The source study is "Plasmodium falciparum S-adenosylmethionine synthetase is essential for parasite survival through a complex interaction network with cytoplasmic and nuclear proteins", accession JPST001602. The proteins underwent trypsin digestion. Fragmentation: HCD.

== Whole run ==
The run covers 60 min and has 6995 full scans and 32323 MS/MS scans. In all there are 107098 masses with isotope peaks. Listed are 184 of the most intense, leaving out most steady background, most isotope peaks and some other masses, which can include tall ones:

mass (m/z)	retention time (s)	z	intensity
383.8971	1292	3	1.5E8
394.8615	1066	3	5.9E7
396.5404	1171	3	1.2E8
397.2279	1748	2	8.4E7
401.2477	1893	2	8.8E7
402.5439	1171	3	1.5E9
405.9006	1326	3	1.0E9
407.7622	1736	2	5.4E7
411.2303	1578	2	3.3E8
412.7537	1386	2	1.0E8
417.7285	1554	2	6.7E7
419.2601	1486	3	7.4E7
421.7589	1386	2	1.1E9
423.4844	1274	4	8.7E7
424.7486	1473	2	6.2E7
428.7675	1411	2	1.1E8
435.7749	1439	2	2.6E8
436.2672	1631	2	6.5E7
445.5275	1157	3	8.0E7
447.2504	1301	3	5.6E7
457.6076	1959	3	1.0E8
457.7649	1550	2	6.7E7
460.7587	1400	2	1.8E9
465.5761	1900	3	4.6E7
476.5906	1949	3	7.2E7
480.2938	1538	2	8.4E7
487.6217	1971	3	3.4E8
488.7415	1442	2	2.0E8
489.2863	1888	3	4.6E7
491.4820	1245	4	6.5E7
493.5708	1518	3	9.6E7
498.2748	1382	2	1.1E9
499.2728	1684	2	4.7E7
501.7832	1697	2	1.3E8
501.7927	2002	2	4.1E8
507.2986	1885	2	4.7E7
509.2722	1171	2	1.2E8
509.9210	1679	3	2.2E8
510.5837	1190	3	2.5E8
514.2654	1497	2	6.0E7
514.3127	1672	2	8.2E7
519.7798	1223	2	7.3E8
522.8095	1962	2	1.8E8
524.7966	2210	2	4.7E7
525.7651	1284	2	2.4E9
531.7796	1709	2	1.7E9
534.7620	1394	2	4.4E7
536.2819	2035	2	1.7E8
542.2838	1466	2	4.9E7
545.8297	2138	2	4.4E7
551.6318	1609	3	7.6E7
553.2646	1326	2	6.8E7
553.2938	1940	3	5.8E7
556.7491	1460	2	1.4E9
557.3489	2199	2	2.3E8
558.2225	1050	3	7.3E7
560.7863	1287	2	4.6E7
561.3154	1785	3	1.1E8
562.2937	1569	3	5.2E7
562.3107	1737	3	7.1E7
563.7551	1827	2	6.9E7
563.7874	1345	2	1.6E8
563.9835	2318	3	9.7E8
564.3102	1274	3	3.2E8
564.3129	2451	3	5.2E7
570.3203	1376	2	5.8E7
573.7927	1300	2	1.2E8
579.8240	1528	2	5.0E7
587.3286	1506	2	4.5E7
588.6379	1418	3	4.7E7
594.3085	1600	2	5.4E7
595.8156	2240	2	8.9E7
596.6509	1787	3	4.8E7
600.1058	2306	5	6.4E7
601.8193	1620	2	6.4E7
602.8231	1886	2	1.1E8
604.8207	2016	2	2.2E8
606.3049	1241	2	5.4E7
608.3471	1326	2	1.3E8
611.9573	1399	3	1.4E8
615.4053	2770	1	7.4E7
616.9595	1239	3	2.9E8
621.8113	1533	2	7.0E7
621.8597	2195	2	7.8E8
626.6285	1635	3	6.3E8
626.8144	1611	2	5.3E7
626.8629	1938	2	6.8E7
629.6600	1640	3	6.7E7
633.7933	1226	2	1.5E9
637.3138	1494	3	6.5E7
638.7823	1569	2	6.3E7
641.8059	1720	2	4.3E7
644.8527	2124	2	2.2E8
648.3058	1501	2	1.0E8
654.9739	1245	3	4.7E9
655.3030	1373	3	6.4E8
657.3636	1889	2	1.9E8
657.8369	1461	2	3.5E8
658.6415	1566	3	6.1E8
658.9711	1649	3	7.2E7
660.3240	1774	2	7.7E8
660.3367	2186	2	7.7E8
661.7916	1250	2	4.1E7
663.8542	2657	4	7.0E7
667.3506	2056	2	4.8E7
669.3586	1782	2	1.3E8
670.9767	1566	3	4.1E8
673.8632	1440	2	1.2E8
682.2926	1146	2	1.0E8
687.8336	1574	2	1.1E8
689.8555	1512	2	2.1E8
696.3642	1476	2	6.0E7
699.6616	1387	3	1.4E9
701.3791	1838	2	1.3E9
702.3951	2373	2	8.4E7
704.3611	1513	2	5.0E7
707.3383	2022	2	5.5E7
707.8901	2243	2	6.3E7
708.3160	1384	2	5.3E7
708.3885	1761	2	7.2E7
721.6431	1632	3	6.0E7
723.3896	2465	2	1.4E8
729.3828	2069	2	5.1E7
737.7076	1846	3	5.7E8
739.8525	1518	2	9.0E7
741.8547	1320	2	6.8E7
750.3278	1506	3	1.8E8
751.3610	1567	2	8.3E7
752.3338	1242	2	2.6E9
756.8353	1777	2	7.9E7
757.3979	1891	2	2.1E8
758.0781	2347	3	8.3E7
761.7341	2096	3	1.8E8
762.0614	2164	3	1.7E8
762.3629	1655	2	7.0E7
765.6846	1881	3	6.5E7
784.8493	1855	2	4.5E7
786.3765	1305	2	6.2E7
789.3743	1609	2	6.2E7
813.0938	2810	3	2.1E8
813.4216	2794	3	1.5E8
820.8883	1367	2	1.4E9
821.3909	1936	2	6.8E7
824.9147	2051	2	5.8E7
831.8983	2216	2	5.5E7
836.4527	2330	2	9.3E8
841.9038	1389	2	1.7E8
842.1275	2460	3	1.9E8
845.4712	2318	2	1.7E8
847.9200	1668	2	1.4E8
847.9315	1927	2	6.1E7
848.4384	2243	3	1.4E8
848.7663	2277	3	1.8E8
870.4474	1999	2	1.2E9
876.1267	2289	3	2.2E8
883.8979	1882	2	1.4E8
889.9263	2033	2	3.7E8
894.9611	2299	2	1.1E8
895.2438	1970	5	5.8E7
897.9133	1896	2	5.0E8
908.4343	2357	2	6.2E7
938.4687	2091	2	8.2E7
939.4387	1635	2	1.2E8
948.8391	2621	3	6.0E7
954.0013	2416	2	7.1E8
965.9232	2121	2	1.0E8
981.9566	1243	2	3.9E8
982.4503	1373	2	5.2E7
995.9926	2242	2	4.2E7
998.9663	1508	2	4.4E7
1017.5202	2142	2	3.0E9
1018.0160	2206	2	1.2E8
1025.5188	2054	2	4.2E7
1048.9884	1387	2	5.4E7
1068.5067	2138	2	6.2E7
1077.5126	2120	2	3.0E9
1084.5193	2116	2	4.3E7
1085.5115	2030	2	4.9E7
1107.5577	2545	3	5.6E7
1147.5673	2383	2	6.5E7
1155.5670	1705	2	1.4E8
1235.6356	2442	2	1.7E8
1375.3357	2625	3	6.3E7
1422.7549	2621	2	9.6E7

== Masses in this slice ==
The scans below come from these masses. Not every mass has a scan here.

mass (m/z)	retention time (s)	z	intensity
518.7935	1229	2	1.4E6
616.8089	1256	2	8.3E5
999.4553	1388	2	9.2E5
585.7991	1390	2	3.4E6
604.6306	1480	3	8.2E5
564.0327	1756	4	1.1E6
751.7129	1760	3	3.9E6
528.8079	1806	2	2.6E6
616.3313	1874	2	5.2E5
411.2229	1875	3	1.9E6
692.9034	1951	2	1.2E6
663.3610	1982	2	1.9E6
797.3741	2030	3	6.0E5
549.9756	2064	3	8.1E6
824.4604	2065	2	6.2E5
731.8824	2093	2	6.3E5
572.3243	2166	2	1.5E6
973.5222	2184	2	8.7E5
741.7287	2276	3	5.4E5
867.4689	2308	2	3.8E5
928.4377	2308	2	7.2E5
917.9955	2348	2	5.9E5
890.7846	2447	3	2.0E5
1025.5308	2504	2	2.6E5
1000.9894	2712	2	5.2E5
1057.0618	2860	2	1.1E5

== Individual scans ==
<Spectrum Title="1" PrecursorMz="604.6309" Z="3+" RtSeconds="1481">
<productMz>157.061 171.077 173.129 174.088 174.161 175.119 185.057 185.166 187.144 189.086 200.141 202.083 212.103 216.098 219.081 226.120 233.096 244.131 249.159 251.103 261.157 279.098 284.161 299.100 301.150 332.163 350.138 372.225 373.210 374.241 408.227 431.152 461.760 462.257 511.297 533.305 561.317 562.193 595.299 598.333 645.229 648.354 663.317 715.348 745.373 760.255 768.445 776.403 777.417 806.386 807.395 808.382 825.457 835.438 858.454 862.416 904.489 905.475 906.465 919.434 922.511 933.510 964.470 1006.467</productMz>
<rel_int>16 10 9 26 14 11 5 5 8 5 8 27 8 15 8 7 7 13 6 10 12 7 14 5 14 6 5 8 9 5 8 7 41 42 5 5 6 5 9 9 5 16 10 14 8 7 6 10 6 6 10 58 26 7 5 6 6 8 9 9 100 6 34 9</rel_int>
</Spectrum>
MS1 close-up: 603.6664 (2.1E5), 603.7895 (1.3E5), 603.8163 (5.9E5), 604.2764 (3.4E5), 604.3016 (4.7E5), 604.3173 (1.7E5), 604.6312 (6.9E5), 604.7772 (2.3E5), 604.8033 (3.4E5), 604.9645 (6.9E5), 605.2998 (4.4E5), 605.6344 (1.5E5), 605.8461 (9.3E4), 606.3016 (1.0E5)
First choice: NSNDMTNIPGGLSHNIK (prob. 0.98)
Ion assignments: {"a2": 174.09, "b2-NH3": 185.06, "b2": 202.08, "internal PGG": 212.10, "b3-NH3": 299.10, "y3": 374.24, "b4": 431.15, "y9^2": 461.76, "y4": 511.30, "b5": 562.19, "y5": 598.33, "b6-H2O": 645.23, "b7-NH3": 760.26, "y7": 768.45, "y8": 825.46, "y9-H2O": 904.49, "y9-NH3": 905.48, "y9": 922.51}

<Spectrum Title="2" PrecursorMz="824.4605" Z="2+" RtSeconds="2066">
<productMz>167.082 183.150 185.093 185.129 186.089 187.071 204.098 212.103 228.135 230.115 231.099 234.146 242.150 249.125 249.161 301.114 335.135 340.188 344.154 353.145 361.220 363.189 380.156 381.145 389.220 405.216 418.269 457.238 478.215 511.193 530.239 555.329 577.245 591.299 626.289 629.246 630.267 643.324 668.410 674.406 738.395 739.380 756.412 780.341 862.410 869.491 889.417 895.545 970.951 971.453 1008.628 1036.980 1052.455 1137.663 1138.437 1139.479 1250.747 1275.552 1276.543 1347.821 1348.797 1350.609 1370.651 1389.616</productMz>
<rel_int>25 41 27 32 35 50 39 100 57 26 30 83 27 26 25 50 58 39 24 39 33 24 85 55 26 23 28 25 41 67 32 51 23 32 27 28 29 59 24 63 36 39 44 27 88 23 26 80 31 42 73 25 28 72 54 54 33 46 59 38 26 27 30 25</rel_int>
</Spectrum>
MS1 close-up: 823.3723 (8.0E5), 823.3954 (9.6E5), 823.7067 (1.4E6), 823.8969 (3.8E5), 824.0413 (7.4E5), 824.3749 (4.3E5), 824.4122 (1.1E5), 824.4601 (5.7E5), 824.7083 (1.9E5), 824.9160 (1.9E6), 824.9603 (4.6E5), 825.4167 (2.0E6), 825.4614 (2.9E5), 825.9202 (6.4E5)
First choice: ANDPLEINLIHSALK (prob. 0.99)
Ion assignments: {"b2": 186.09, "b3": 301.11, "internal PLE": 340.19, "b4-H2O": 380.16, "b4-NH3": 381.15, "y4": 418.27, "y5": 555.33, "y6": 668.41, "y12^2": 674.41, "y8": 895.55, "y9": 1008.63, "y10": 1137.66, "y11": 1250.75, "y12": 1347.82}

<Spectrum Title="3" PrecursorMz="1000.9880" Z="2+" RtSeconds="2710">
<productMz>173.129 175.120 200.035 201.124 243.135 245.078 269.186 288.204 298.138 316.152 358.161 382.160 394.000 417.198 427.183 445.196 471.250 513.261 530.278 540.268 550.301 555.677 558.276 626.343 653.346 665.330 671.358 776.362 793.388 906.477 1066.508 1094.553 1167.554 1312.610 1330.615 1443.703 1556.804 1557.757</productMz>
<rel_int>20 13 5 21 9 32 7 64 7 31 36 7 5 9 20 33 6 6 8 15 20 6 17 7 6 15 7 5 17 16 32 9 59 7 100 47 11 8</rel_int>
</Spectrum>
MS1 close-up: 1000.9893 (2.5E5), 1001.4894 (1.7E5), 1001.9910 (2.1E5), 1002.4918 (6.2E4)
First choice: SLDELLYTC[Carbamidomethyl]LQDFDLR (prob. 0.99)
Ion assignments: {"a2": 173.13, "y1": 175.12, "b2": 201.12, "internal EL": 243.14, "internal DE": 245.08, "y2": 288.20, "b3-H2O": 298.14, "b3": 316.15, "internal LDE": 358.16, "a4": 417.20, "b4-H2O": 427.18, "b4": 445.20, "internal LDEL": 471.25, "b5-H2O": 540.27, "y4": 550.30, "b5": 558.28, "y5": 665.33, "b6": 671.36, "y6-NH3": 776.36, "y6": 793.39, "y7": 906.48, "y8": 1066.51, "y9": 1167.55, "y10-H2O": 1312.61, "y10": 1330.62, "y11": 1443.70}

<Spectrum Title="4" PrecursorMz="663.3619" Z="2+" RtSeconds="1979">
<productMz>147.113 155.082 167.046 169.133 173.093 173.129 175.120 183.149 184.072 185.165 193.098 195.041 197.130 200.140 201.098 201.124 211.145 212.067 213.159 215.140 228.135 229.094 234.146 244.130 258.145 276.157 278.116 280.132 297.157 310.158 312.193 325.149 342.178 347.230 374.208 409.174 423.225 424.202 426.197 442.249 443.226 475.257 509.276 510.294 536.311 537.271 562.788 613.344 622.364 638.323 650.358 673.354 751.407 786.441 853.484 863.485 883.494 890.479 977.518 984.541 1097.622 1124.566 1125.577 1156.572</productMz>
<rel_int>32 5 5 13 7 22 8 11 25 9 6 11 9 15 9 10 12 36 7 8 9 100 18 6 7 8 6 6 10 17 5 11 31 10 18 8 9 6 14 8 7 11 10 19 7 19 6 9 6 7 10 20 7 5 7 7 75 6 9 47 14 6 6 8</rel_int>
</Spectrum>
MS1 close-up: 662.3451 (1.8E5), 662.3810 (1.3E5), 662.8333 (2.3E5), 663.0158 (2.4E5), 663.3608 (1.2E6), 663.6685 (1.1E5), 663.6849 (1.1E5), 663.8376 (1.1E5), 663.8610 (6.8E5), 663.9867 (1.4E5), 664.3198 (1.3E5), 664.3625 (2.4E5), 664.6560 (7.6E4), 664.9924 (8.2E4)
First choice: NNITPLYYLSK (prob. 0.99)
Ion assignments: {"y1": 147.11, "internal LS-CO": 173.13, "internal PL-CO": 183.15, "internal IT-H2O": 197.13, "internal NI-CO": 200.14, "a2": 201.10, "internal LS": 201.12, "internal PL": 211.15, "b2-NH3": 212.07, "internal IT": 215.14, "internal NI": 228.14, "b2": 229.09, "y2": 234.15, "internal ITP": 312.19, "b3-NH3": 325.15, "b3": 342.18, "y3": 347.23, "internal PLY": 374.21, "b4-NH3": 426.20, "y7^2": 442.25, "b4": 443.23, "internal TPLY": 475.26, "y4": 510.29, "internal PLYY": 537.27, "internal PLYYL": 650.36, "y5": 673.35, "y6": 786.44, "y7": 883.49, "y8": 984.54, "y9": 1097.62}

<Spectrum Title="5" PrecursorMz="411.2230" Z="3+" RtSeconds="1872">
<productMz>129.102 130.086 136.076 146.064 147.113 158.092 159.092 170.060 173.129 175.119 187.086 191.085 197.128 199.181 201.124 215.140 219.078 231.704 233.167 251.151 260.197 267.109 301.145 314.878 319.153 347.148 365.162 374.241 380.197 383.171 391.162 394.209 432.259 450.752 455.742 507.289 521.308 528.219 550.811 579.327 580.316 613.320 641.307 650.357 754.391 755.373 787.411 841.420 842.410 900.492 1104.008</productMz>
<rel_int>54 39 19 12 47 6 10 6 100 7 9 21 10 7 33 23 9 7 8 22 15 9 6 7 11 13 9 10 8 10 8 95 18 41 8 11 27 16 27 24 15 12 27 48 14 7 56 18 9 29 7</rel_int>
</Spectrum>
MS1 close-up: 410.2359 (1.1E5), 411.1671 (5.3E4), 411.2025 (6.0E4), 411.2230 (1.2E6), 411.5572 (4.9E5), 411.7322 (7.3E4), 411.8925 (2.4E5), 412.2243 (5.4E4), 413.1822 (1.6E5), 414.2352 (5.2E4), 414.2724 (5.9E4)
First choice: MSILHEFNIK (prob. 0.99)
Ion assignments: {"y1-H2O": 129.10, "y1-NH3": 130.09, "y1": 147.11, "internal SI-CO": 173.13, "a2": 191.09, "internal SI": 201.12, "b2": 219.08, "internal LH": 251.15, "y2": 260.20, "internal HE": 267.11, "y3": 374.24, "internal EFN": 391.16, "y6^2": 394.21, "y7^2": 450.75, "y8^2": 507.29, "y4": 521.31, "internal HEFN": 528.22, "y9^2": 550.81, "y5": 650.36, "y6": 787.41, "y7": 900.49}

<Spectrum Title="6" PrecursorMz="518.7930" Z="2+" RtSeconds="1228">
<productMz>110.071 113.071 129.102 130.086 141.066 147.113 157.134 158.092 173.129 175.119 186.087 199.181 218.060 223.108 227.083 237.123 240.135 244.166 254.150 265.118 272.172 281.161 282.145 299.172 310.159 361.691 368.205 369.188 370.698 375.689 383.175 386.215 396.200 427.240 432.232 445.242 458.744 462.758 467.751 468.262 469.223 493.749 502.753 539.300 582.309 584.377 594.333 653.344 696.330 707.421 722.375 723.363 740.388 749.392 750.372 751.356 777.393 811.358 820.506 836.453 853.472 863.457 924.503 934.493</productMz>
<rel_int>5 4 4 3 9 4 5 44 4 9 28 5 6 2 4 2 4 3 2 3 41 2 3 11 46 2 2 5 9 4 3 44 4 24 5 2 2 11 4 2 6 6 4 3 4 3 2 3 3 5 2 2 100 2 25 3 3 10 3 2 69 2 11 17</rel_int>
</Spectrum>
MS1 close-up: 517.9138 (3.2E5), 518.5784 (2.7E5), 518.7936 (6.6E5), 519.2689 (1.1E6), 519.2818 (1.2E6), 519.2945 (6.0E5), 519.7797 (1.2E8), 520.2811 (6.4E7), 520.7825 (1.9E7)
First choice: SLDHPNIIK (prob. 0.90)
Ion assignments: {"imm(H)": 110.07, "y1-H2O": 129.10, "y1-NH3": 130.09, "y1": 147.11, "a2": 173.13, "y4^2": 244.17, "y5": 584.38, "a7": 749.39, "b7": 777.39}

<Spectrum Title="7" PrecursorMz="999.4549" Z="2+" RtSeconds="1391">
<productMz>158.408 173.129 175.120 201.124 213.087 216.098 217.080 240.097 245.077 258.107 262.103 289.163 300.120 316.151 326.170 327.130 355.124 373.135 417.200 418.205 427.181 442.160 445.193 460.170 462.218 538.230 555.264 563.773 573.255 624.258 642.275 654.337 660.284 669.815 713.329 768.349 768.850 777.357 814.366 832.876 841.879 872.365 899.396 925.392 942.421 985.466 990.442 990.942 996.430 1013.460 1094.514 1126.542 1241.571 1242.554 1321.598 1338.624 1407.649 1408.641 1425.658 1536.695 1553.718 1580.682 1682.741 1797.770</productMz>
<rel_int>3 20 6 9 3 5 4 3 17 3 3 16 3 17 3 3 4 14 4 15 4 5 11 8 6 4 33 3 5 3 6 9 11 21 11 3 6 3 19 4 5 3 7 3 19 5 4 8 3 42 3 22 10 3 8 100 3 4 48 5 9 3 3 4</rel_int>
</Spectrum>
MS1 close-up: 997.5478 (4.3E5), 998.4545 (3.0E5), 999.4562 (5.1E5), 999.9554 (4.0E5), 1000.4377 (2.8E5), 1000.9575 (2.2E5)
First choice: SIDEQSPDIAQC[Carbamidomethyl]VHENR (prob. 0.99)
Ion assignments: {"a2": 173.13, "y1": 175.12, "b2": 201.12, "internal PD": 213.09, "internal QS": 216.10, "internal DE-CO": 217.08, "internal EQ-H2O": 240.10, "internal DE": 245.08, "internal EQ": 258.11, "y2": 289.16, "internal SPD": 300.12, "b3": 316.15, "internal PDI": 326.17, "internal DEQ-H2O": 355.12, "internal DEQ": 373.14, "a4": 417.20, "y3": 418.21, "b4-H2O": 427.18, "b4": 445.19, "internal DEQS": 460.17, "y4": 555.26, "y9^2": 563.77, "b5": 573.26, "b6-H2O": 642.28, "y5": 654.34, "b6": 660.28, "y11^2": 669.82, "y12^2": 713.33, "y13-H2O^2": 768.35, "y13-NH3^2": 768.85, "y13^2": 777.36, "y6": 814.37, "y14-H2O^2": 832.88, "y14^2": 841.88, "b8": 872.37, "y15^2": 899.40, "y7-NH3": 925.39, "y7": 942.42, "precursor-H2O^2": 990.44, "precursor-NH3^2": 990.94, "y8-NH3": 996.43, "y8": 1013.46, "y9": 1126.54, "y10": 1241.57, "y11-NH3": 1321.60, "y11": 1338.62, "y12-H2O": 1407.65, "y12-NH3": 1408.64, "y12": 1425.66, "y13-NH3": 1536.70, "y13": 1553.72, "y14": 1682.74, "y15": 1797.77}

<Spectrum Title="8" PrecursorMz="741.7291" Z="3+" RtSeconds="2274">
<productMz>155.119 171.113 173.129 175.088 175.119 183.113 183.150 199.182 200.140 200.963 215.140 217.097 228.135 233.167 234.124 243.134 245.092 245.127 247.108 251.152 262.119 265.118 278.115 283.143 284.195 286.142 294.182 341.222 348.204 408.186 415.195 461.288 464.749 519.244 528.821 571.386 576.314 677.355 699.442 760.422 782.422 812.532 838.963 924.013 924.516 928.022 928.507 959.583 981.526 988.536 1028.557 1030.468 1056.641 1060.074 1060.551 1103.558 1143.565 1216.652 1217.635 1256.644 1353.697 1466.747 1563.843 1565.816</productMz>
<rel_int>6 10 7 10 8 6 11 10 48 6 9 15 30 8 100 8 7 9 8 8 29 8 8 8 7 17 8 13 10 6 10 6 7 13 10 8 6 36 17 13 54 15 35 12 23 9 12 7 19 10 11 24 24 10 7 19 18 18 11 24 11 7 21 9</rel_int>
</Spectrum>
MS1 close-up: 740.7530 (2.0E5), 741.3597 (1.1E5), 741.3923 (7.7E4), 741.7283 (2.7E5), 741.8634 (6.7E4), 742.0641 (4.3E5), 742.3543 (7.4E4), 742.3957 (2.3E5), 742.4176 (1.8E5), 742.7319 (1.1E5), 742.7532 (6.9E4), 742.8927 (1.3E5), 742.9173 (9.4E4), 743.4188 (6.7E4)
First choice: NFDGILPIHIDIDKINEEK (prob. 0.99)
Ion assignments: {"internal GI": 171.11, "internal IN-CO": 200.14, "internal IN": 228.14, "a2": 234.12, "b2-NH3": 245.09, "internal IH": 251.15, "b2": 262.12, "internal GIL": 284.20, "internal DGI": 286.14, "internal PIH": 348.20, "internal LPIH": 461.29, "y4": 519.24, "internal PIHID": 576.31, "y11^2": 677.36, "y6": 760.42, "y13^2": 782.42, "y14^2": 838.96, "y16^2": 924.01, "y16^2 isotope": 924.52, "y17^2": 981.53, "y8": 988.54, "y9": 1103.56, "y10": 1216.65, "b11-H2O": 1217.64, "y11": 1353.70, "y13": 1563.84}

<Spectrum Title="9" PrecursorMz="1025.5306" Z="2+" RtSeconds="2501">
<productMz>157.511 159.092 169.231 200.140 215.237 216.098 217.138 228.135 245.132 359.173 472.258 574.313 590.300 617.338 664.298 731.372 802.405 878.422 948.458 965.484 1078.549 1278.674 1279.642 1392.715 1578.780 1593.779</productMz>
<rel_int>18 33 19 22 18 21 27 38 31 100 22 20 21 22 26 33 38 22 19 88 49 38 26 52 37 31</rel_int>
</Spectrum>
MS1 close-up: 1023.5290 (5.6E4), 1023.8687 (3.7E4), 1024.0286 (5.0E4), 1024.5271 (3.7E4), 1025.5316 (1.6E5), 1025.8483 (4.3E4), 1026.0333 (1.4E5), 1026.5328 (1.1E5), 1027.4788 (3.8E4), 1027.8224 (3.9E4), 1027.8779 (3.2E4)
First choice: LMNLWNSLIYANNN[Deamidated]GAIK (prob. 0.60); alternatively LMNLWNSLIYANN[Deamidated]NGAIK (prob. 0.20); alternatively LMNLWNSLIYAN[Deamidated]NNGAIK (prob. 0.15)
Ion assignments, taking the likeliest candidate: {"imm(W)": 159.09, "internal NL-CO": 200.14, "a2": 217.14, "internal NL": 228.14, "b2": 245.13, "b3": 359.17, "b4": 472.26, "y7": 731.37, "y8": 802.41, "y9-NH3": 948.46, "y9": 965.48, "y10": 1078.55, "y12": 1278.67, "y13": 1392.72, "y14": 1578.78}

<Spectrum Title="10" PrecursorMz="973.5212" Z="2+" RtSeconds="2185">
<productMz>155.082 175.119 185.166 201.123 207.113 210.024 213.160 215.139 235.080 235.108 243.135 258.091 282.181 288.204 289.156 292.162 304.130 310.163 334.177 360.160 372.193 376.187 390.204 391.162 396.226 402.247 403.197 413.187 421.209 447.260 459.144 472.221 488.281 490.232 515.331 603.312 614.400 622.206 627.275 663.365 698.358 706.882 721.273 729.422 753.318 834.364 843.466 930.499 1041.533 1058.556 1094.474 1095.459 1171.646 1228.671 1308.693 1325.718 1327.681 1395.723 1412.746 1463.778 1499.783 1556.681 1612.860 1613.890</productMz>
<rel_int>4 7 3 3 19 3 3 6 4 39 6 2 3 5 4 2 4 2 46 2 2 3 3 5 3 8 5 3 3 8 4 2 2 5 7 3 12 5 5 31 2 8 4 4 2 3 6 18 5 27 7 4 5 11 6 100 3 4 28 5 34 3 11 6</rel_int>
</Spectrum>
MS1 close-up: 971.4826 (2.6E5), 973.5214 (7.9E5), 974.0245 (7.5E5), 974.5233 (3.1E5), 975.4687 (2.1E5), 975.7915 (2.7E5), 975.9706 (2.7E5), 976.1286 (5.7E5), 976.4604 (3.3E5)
First choice: SFVLSSPGIQSNDVLNIR (prob. 0.99)
Ion assignments: {"internal PG": 155.08, "y1": 175.12, "internal VL-CO": 185.17, "internal LS": 201.12, "a2": 207.11, "internal VL": 213.16, "b2": 235.11, "y2": 288.20, "b3": 334.18, "internal PGIQ": 396.23, "y3": 402.25, "b4": 447.26, "y4": 515.33, "b6-H2O": 603.31, "y5": 614.40, "y12^2": 663.37, "y13-NH3^2": 698.36, "y13^2": 706.88, "y6": 729.42, "y7": 843.47, "y8": 930.50, "y9-NH3": 1041.53, "y9": 1058.56, "y10": 1171.65, "y11": 1228.67, "y12-NH3": 1308.69, "y12": 1325.72, "y13-NH3": 1395.72, "y13": 1412.75, "y14": 1499.78, "y15": 1612.86}

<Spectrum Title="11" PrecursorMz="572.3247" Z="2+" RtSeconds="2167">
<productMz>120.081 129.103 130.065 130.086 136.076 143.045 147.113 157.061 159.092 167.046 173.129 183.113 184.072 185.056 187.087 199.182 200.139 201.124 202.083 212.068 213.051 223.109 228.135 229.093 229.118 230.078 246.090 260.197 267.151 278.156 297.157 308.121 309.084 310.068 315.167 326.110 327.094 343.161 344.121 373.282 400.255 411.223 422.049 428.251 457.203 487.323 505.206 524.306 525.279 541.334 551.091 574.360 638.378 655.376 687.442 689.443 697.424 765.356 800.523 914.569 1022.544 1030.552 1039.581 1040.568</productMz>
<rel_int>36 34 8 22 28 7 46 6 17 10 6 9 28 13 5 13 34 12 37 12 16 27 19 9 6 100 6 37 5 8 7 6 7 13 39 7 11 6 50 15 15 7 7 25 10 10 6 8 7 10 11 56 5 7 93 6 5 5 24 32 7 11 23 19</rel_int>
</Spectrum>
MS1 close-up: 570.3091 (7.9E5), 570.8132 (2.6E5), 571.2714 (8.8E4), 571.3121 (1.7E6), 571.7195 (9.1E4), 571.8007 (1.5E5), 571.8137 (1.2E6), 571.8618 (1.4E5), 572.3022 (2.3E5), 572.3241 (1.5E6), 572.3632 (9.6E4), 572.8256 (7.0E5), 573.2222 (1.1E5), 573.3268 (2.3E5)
First choice: NDNILSNILK (prob. 0.99)
Ion assignments: {"y1-H2O": 129.10, "y1-NH3": 130.09, "y1": 147.11, "internal LS-CO": 173.13, "internal LS-H2O": 183.11, "internal NI-CO": 200.14, "internal LS": 201.12, "a2": 202.08, "b2-H2O": 212.07, "b2-NH3": 213.05, "internal NI": 228.14, "b2": 230.08, "y2": 260.20, "internal LSN-H2O": 297.16, "internal LSN": 315.17, "b3-H2O": 326.11, "b3-NH3": 327.09, "internal DNI": 343.16, "b3": 344.12, "y3": 373.28, "internal NILS": 428.25, "b4": 457.20, "y4": 487.32, "y5": 574.36, "y6": 687.44, "y7": 800.52, "y8": 914.57}

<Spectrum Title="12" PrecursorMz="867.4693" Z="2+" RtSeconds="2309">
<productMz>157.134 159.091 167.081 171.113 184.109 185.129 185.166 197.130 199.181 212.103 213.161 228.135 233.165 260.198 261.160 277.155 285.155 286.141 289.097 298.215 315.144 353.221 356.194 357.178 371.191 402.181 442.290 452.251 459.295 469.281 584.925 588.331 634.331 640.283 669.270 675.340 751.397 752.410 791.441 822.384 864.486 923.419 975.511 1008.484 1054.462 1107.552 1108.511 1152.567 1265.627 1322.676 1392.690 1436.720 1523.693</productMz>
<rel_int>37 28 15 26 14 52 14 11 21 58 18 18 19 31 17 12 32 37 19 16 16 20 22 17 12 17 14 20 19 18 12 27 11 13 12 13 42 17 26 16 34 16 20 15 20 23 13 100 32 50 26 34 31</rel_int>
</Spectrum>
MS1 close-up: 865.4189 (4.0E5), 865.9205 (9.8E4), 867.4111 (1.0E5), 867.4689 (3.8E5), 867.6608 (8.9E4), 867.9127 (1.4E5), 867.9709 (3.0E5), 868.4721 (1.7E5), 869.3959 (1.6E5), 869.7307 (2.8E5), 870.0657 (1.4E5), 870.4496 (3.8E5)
First choice: LALNGIC[Carbamidomethyl]QLYEQAIK (prob. 0.99)
Ion assignments: {"a2": 157.13, "b2": 185.13, "y2": 260.20, "internal LNG": 285.16, "b3": 298.22, "internal ALNG": 356.19, "internal IC[Carbamidomethyl]Q": 402.18, "b5-NH3": 452.25, "y4": 459.30, "b5": 469.28, "y5": 588.33, "y6": 751.40, "y7": 864.49, "y8-NH3": 975.51, "y9": 1152.57, "y11": 1322.68, "y12": 1436.72}

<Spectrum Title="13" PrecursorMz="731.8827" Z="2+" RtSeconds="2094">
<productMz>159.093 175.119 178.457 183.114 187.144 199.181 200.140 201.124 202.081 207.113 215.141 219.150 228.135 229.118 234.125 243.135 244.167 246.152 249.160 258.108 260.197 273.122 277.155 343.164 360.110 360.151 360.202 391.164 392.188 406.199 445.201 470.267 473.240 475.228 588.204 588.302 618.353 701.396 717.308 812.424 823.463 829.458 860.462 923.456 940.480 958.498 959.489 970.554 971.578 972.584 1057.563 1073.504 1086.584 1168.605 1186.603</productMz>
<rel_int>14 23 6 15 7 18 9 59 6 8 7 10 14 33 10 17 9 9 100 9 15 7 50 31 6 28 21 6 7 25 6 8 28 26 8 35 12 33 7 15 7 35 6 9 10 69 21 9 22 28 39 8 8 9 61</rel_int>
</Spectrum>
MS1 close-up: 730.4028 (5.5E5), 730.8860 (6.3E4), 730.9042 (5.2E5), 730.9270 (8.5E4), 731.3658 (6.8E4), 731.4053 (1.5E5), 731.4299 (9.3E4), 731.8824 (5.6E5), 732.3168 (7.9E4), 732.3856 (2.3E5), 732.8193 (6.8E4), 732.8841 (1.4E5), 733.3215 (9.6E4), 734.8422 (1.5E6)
First choice: YLEVEQLIDNAR (prob. 0.99)
Ion assignments: {"y1": 175.12, "internal EV-CO": 201.12, "internal LE-CO": 215.14, "internal EV": 229.12, "internal LE": 243.14, "y2": 246.15, "a2": 249.16, "internal EQ": 258.11, "b2": 277.16, "internal IDN": 343.16, "y3": 360.20, "b3": 406.20, "y4": 475.23, "y5": 588.30, "y6": 701.40, "y7-NH3": 812.42, "y7": 829.46, "y8-H2O": 940.48, "y8": 958.50, "y9": 1057.56, "y10-H2O": 1168.61, "y10": 1186.60}

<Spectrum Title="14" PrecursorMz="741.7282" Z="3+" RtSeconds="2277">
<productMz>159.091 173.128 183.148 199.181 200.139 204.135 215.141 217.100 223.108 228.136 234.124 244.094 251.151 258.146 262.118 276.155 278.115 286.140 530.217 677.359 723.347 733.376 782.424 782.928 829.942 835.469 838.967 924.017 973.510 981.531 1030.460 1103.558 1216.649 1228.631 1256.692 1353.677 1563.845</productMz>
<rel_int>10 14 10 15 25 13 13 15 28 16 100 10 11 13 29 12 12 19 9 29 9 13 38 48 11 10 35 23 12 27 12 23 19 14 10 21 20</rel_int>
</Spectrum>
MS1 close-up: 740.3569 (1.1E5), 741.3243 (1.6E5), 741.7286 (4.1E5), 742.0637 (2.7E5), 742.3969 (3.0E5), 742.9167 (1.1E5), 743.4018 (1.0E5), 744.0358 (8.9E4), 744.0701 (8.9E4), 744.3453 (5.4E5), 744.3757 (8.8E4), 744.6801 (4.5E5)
The same precursor as scan 8 and at about the same time. The peaks in common include that scan's y9, y10, y11^2, y13, y13^2, y14^2, y16^2 and y17^2.
First choice: NFDGILPIHIDIDKINEEK (prob. 0.90)
Ion assignments: {"internal IN-CO": 200.14, "internal IN": 228.14, "a2": 234.12, "internal NE": 244.09, "internal IH": 251.15, "y2-H2O": 258.15, "b2": 262.12, "y2": 276.16, "internal DGI": 286.14, "b5-NH3": 530.22, "y11^2": 677.36, "y13^2": 782.42, "y13^2 isotope": 782.93, "y14^2": 838.97, "y16^2": 924.02, "y17^2": 981.53, "y9": 1103.56, "y10": 1216.65, "y13": 1563.85}

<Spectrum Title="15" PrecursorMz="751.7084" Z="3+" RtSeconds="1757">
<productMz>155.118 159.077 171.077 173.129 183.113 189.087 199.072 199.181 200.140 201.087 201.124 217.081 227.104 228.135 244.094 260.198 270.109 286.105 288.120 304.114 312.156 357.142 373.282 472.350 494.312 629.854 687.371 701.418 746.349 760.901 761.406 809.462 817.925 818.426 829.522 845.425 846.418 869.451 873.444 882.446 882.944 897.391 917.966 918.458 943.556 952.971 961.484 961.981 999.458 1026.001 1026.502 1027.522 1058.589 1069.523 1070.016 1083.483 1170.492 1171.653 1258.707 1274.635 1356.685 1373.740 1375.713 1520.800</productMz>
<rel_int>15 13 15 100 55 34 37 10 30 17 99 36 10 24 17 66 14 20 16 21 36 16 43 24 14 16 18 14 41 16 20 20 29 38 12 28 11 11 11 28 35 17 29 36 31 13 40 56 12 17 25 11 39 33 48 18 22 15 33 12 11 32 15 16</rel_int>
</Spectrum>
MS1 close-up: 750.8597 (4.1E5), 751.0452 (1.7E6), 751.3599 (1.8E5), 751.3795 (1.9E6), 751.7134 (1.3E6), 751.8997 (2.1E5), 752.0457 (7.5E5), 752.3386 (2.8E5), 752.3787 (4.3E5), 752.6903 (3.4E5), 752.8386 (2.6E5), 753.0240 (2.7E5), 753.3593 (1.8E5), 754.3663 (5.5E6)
First choice: RESIMEVPEVNC[Carbamidomethyl]PHIDISK (prob. 0.60)
Ion assignments: {"b6": 746.35, "y7": 809.46, "b7": 845.43}

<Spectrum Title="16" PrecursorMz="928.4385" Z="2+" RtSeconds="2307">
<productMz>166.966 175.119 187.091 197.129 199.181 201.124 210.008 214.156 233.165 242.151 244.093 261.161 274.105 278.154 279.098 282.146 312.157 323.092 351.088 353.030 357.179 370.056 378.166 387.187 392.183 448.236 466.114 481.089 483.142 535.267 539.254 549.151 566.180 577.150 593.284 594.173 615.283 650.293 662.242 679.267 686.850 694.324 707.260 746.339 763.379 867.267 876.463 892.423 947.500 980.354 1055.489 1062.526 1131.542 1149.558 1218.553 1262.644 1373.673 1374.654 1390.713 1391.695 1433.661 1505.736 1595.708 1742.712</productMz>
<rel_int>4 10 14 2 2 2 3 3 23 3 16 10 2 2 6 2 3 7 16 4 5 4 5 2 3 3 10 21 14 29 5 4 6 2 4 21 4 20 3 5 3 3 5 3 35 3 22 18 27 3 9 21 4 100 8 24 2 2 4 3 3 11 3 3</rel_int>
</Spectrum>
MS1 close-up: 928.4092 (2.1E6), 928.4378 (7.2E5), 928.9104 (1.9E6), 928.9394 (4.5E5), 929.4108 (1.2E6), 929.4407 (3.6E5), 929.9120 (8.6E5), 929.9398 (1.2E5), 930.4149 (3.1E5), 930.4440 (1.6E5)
First choice: FIYDVYYPTTWEMK (prob. 0.90)
Ion assignments: {"a2": 233.17, "b2": 261.16, "y2": 278.15, "b4": 539.25, "y5": 694.32, "y7": 892.42, "y8": 1055.49, "y9": 1218.55, "y12": 1595.71}

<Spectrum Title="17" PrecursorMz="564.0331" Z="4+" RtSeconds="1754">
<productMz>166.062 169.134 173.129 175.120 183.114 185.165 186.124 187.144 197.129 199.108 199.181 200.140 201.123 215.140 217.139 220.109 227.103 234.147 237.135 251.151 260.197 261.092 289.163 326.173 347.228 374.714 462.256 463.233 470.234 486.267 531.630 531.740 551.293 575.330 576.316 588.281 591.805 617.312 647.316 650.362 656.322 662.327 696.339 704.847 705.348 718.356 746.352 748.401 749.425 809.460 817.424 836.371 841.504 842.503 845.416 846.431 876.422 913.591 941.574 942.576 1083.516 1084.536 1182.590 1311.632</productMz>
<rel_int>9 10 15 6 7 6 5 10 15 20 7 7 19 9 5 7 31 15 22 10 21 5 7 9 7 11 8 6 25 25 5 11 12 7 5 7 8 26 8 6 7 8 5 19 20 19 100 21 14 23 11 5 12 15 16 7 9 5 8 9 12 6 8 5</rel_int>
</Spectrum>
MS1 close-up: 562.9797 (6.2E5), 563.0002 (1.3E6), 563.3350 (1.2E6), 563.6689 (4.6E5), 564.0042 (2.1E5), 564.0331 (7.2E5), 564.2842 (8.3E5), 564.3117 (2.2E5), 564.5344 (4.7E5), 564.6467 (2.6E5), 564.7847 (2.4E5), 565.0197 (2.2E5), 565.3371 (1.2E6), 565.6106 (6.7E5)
First choice: RESIMEVPEVNC[Carbamidomethyl]PHIDISK (prob. 0.99)
Ion assignments: {"internal VP-CO": 169.13, "internal SI-CO": 173.13, "internal SI-H2O": 183.11, "internal VP": 197.13, "internal PE-CO": 199.11, "internal SI": 201.12, "internal PE": 227.10, "y2": 234.15, "internal HI": 251.15, "internal ME": 261.09, "internal EVP": 326.17, "y3": 347.23, "y4": 462.26, "b8-NH3^2": 463.23, "y12^3": 470.23, "b4": 486.27, "internal PHIDI": 576.32, "y10^2": 591.81, "b5": 617.31, "y11-H2O^2": 647.32, "y11^2": 656.32, "y12-NH3^2": 696.34, "y12^2": 704.85, "y12^2 isotope": 705.35, "a6": 718.36, "b6": 746.35, "y7": 809.46, "a7": 817.42, "b7": 845.42, "y9": 1083.52, "y10": 1182.59, "y11": 1311.63}

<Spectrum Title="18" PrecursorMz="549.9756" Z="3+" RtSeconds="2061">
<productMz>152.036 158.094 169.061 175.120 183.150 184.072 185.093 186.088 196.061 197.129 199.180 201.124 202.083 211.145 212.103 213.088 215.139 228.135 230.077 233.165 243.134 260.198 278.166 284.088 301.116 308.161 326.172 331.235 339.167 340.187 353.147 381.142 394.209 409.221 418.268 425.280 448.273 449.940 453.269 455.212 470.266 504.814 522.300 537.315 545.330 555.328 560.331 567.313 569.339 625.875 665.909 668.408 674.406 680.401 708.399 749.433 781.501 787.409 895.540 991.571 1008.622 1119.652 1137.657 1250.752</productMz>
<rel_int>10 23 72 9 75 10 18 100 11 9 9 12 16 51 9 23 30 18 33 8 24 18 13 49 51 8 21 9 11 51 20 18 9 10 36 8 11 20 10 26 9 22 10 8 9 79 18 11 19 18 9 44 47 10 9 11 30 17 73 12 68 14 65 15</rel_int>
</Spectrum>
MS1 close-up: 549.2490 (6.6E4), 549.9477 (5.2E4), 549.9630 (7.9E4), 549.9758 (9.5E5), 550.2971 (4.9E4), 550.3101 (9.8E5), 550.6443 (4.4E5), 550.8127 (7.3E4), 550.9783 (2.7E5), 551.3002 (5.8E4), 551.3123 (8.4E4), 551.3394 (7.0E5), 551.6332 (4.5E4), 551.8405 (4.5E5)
The same neutral mass as scan 2, in a different charge state and at about the same time. Recurring here: scan 2's y4, y5, y6, y8, y9, y10, y11 and y12^2.
First choice: ANDPLEINLIHSALK (prob. 0.99)
Ion assignments: {"a2": 158.09, "b2-NH3": 169.06, "internal PL-CO": 183.15, "internal DP-CO": 185.09, "b2": 186.09, "y4-NH3^2": 201.12, "internal ND-CO": 202.08, "internal PL": 211.15, "internal DP": 213.09, "internal LE-CO": 215.14, "internal IN": 228.14, "internal ND": 230.08, "internal LE": 243.13, "y2": 260.20, "y5^2": 278.17, "b3-NH3": 284.09, "b3": 301.12, "internal DPL": 326.17, "y3": 331.24, "internal PLE": 340.19, "b4-NH3": 381.14, "internal IHSA": 409.22, "y4": 418.27, "y8^2": 448.27, "y12^3": 449.94, "internal DPLE": 455.21, "y9^2": 504.81, "y5-H2O": 537.32, "y5": 555.33, "y10-H2O^2": 560.33, "internal PLEIN": 567.31, "y10^2": 569.34, "y11^2": 625.88, "y6": 668.41, "y12^2": 674.41, "internal PLEINL": 680.40, "y7": 781.50, "y8": 895.54, "y9": 1008.62, "y10-H2O": 1119.65, "y10": 1137.66, "y11": 1250.75}

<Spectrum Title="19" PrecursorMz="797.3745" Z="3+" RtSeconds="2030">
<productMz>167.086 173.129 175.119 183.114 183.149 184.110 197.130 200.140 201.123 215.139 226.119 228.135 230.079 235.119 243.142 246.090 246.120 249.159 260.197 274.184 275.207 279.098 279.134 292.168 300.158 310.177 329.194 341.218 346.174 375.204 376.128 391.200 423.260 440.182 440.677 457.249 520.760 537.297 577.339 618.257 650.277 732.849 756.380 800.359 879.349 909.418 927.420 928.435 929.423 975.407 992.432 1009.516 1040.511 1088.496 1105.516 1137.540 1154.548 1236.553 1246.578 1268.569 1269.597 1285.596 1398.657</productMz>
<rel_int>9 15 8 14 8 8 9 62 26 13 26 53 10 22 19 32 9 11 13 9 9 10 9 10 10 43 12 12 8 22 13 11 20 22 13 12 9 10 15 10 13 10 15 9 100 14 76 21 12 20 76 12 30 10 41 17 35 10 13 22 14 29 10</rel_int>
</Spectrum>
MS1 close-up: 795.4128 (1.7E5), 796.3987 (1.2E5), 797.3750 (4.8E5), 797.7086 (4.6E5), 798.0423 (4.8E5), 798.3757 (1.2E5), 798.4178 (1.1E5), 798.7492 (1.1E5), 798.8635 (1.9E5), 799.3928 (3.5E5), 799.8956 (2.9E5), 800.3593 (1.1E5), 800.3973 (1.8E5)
First choice: NKYDENDIIMNLEC[Carbamidomethyl]TNIYK (prob. 0.99)
Ion assignments: {"internal NL-CO": 200.14, "b2-NH3": 226.12, "internal NL": 228.14, "internal ND": 230.08, "b2": 243.14, "internal MN": 246.09, "internal YD": 279.10, "y2": 310.18, "internal C[Carbamidomethyl]TN": 376.13, "internal NIY": 391.20, "y3": 423.26, "b7^2": 440.18, "y8^2": 520.76, "y4": 537.30, "b5": 650.28, "y12^2": 756.38, "b7": 879.35, "y7-H2O": 909.42, "y7": 927.42, "b8-NH3": 975.41, "b8": 992.43, "y8": 1040.51, "b9-NH3": 1088.50, "b9": 1105.52, "y9-NH3": 1137.54, "y9": 1154.55, "b10": 1236.55, "y10-NH3": 1268.57, "y10": 1285.60, "y11": 1398.66}

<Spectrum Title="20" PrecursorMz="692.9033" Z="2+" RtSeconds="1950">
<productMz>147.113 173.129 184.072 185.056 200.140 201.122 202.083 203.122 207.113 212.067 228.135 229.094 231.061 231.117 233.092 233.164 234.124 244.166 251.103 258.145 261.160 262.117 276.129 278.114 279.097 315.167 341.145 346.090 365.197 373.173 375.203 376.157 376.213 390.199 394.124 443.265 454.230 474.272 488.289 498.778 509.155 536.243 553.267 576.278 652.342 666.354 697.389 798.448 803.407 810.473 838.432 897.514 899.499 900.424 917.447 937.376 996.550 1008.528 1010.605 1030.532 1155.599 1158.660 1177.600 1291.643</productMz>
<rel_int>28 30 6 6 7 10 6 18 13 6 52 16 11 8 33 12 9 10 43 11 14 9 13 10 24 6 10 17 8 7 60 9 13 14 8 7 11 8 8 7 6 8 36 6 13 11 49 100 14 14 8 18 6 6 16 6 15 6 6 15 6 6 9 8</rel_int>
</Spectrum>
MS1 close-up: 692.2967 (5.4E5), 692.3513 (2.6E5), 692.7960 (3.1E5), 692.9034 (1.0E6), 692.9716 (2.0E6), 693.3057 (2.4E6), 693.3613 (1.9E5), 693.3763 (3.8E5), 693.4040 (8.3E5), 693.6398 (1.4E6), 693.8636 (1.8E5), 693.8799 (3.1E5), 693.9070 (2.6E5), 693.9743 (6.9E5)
First choice: INFLVPGNQGVVK (prob. 0.90)
Ion assignments: {"y1": 147.11, "a2": 200.14, "b2": 228.14, "b3": 375.20, "internal NFLV": 474.27, "b4": 488.29, "y8": 798.45, "y9": 897.51, "y10": 1010.61}
Probable second peptide in the scan: YDDDYNNFLNHLYNEK (3+, m/z 692.97): b2 279.10, y3 390.20, b3 394.12, b4 509.16, y6 803.41, y7 917.45, y8 1030.53, y9 1177.60, y10 1291.64

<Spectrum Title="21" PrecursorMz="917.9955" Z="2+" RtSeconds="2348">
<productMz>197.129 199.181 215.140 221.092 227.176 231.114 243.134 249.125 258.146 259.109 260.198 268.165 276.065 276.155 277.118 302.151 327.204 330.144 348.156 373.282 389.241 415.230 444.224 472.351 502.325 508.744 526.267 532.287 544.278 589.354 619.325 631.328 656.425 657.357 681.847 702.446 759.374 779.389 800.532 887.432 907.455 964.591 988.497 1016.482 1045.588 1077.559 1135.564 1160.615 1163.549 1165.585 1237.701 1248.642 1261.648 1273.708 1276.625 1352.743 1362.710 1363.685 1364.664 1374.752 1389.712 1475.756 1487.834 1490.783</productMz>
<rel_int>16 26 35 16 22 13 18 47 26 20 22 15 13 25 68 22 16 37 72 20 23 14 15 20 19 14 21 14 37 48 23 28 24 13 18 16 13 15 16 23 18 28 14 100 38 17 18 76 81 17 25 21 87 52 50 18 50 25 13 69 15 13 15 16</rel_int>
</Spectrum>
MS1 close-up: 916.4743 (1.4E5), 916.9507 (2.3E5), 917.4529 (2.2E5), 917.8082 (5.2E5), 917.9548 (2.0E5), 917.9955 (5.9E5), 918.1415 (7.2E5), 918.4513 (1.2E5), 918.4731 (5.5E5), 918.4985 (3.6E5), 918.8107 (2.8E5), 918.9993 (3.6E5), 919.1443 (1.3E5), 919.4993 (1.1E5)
First choice: EFALTLDSQQISLLEK (prob. 0.99)
Ion assignments: {"a2": 249.13, "y2-H2O": 258.15, "b2-H2O": 259.11, "y2": 276.16, "b2": 277.12, "b3-H2O": 330.14, "b3": 348.16, "y3": 389.24, "y4": 502.33, "b5-H2O": 544.28, "y5": 589.35, "b6-H2O": 657.36, "y6": 702.45, "y9": 1045.59, "y10": 1160.62, "y11": 1273.71, "y12": 1374.75, "y13": 1487.83}
Probable second peptide in the scan: RIDFSPNGEFLITPSGIQFEQVEK (3+, m/z 917.81): b4 532.29, b5 619.33, y6 779.39, y7 907.46, b9 1016.48, y9 1077.56, b10 1163.55, y11 1261.65, b12 1389.71

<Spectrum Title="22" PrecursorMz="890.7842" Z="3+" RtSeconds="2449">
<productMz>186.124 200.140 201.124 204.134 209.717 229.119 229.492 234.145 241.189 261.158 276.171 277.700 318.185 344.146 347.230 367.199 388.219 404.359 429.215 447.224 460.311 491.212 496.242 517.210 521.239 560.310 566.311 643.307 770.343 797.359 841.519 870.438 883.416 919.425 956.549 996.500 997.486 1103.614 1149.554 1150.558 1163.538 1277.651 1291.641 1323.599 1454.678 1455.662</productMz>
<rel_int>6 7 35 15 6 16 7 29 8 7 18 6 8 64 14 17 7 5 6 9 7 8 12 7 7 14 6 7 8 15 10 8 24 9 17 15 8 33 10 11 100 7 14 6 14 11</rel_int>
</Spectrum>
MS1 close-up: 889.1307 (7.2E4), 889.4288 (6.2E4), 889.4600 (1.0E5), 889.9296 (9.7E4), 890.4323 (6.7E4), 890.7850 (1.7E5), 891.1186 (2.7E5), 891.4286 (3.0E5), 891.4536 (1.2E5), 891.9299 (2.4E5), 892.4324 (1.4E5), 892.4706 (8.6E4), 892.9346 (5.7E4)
First choice: KTDDYFIIDDNNIFDNGPIIISK (prob. 0.90)
Ion assignments: {"y2": 234.15, "y3": 347.23, "y4": 460.31, "b6": 770.34, "y8": 841.52, "b7": 883.42, "y9": 956.55, "b8": 996.50, "y10": 1103.61, "b11-NH3": 1323.60}
Probable second peptide in the scan: DIDFKPFFEFEYGK (2+, m/z 891.43): y2 204.13, b2 229.12, b3 344.15, y3 367.20, b4 491.21, y4 496.24, y5 643.31, y7 919.43, y9 1163.54, y10 1291.64

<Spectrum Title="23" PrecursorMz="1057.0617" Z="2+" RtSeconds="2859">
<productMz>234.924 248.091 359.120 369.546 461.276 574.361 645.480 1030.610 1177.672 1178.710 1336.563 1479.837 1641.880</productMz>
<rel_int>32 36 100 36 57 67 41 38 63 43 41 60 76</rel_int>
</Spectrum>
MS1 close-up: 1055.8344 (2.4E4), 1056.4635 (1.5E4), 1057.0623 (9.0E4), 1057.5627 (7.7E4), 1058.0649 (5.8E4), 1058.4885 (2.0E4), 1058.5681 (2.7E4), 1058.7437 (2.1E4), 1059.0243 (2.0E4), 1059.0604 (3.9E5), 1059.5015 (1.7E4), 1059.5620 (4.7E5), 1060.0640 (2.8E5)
First choice: DDQIYTSLFIETIISVQK (prob. 0.90)
Ion assignments: {"b3": 359.12, "y4": 461.28, "y5": 574.36, "y9": 1030.61, "y10": 1177.67, "y14": 1641.88}

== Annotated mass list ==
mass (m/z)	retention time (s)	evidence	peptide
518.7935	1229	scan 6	SLDHPNIIK
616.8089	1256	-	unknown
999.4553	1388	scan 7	SIDEQSPDIAQC[Carbamidomethyl]VHENR
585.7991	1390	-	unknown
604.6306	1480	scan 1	NSNDMTNIPGGLSHNIK
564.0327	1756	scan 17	RESIMEVPEVNC[Carbamidomethyl]PHIDISK
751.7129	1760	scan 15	RESIMEVPEVNC[Carbamidomethyl]PHIDISK (uncertain)
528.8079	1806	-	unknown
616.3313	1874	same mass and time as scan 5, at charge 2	MSILHEFNIK
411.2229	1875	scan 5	MSILHEFNIK
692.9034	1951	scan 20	INFLVPGNQGVVK
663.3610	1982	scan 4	NNITPLYYLSK
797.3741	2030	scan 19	NKYDENDIIMNLEC[Carbamidomethyl]TNIYK
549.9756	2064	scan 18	ANDPLEINLIHSALK
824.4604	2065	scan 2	ANDPLEINLIHSALK
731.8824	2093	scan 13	YLEVEQLIDNAR
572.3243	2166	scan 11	NDNILSNILK
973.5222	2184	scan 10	SFVLSSPGIQSNDVLNIR
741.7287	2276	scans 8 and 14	NFDGILPIHIDIDKINEEK
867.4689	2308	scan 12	LALNGIC[Carbamidomethyl]QLYEQAIK
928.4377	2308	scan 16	FIYDVYYPTTWEMK
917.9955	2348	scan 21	EFALTLDSQQISLLEK
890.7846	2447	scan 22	KTDDYFIIDDNNIFDNGPIIISK
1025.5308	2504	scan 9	LMNLWNSLIYANNN[Deamidated]GAIK (site uncertain)
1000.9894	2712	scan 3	SLDELLYTC[Carbamidomethyl]LQDFDLR
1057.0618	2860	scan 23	DDQIYTSLFIETIISVQK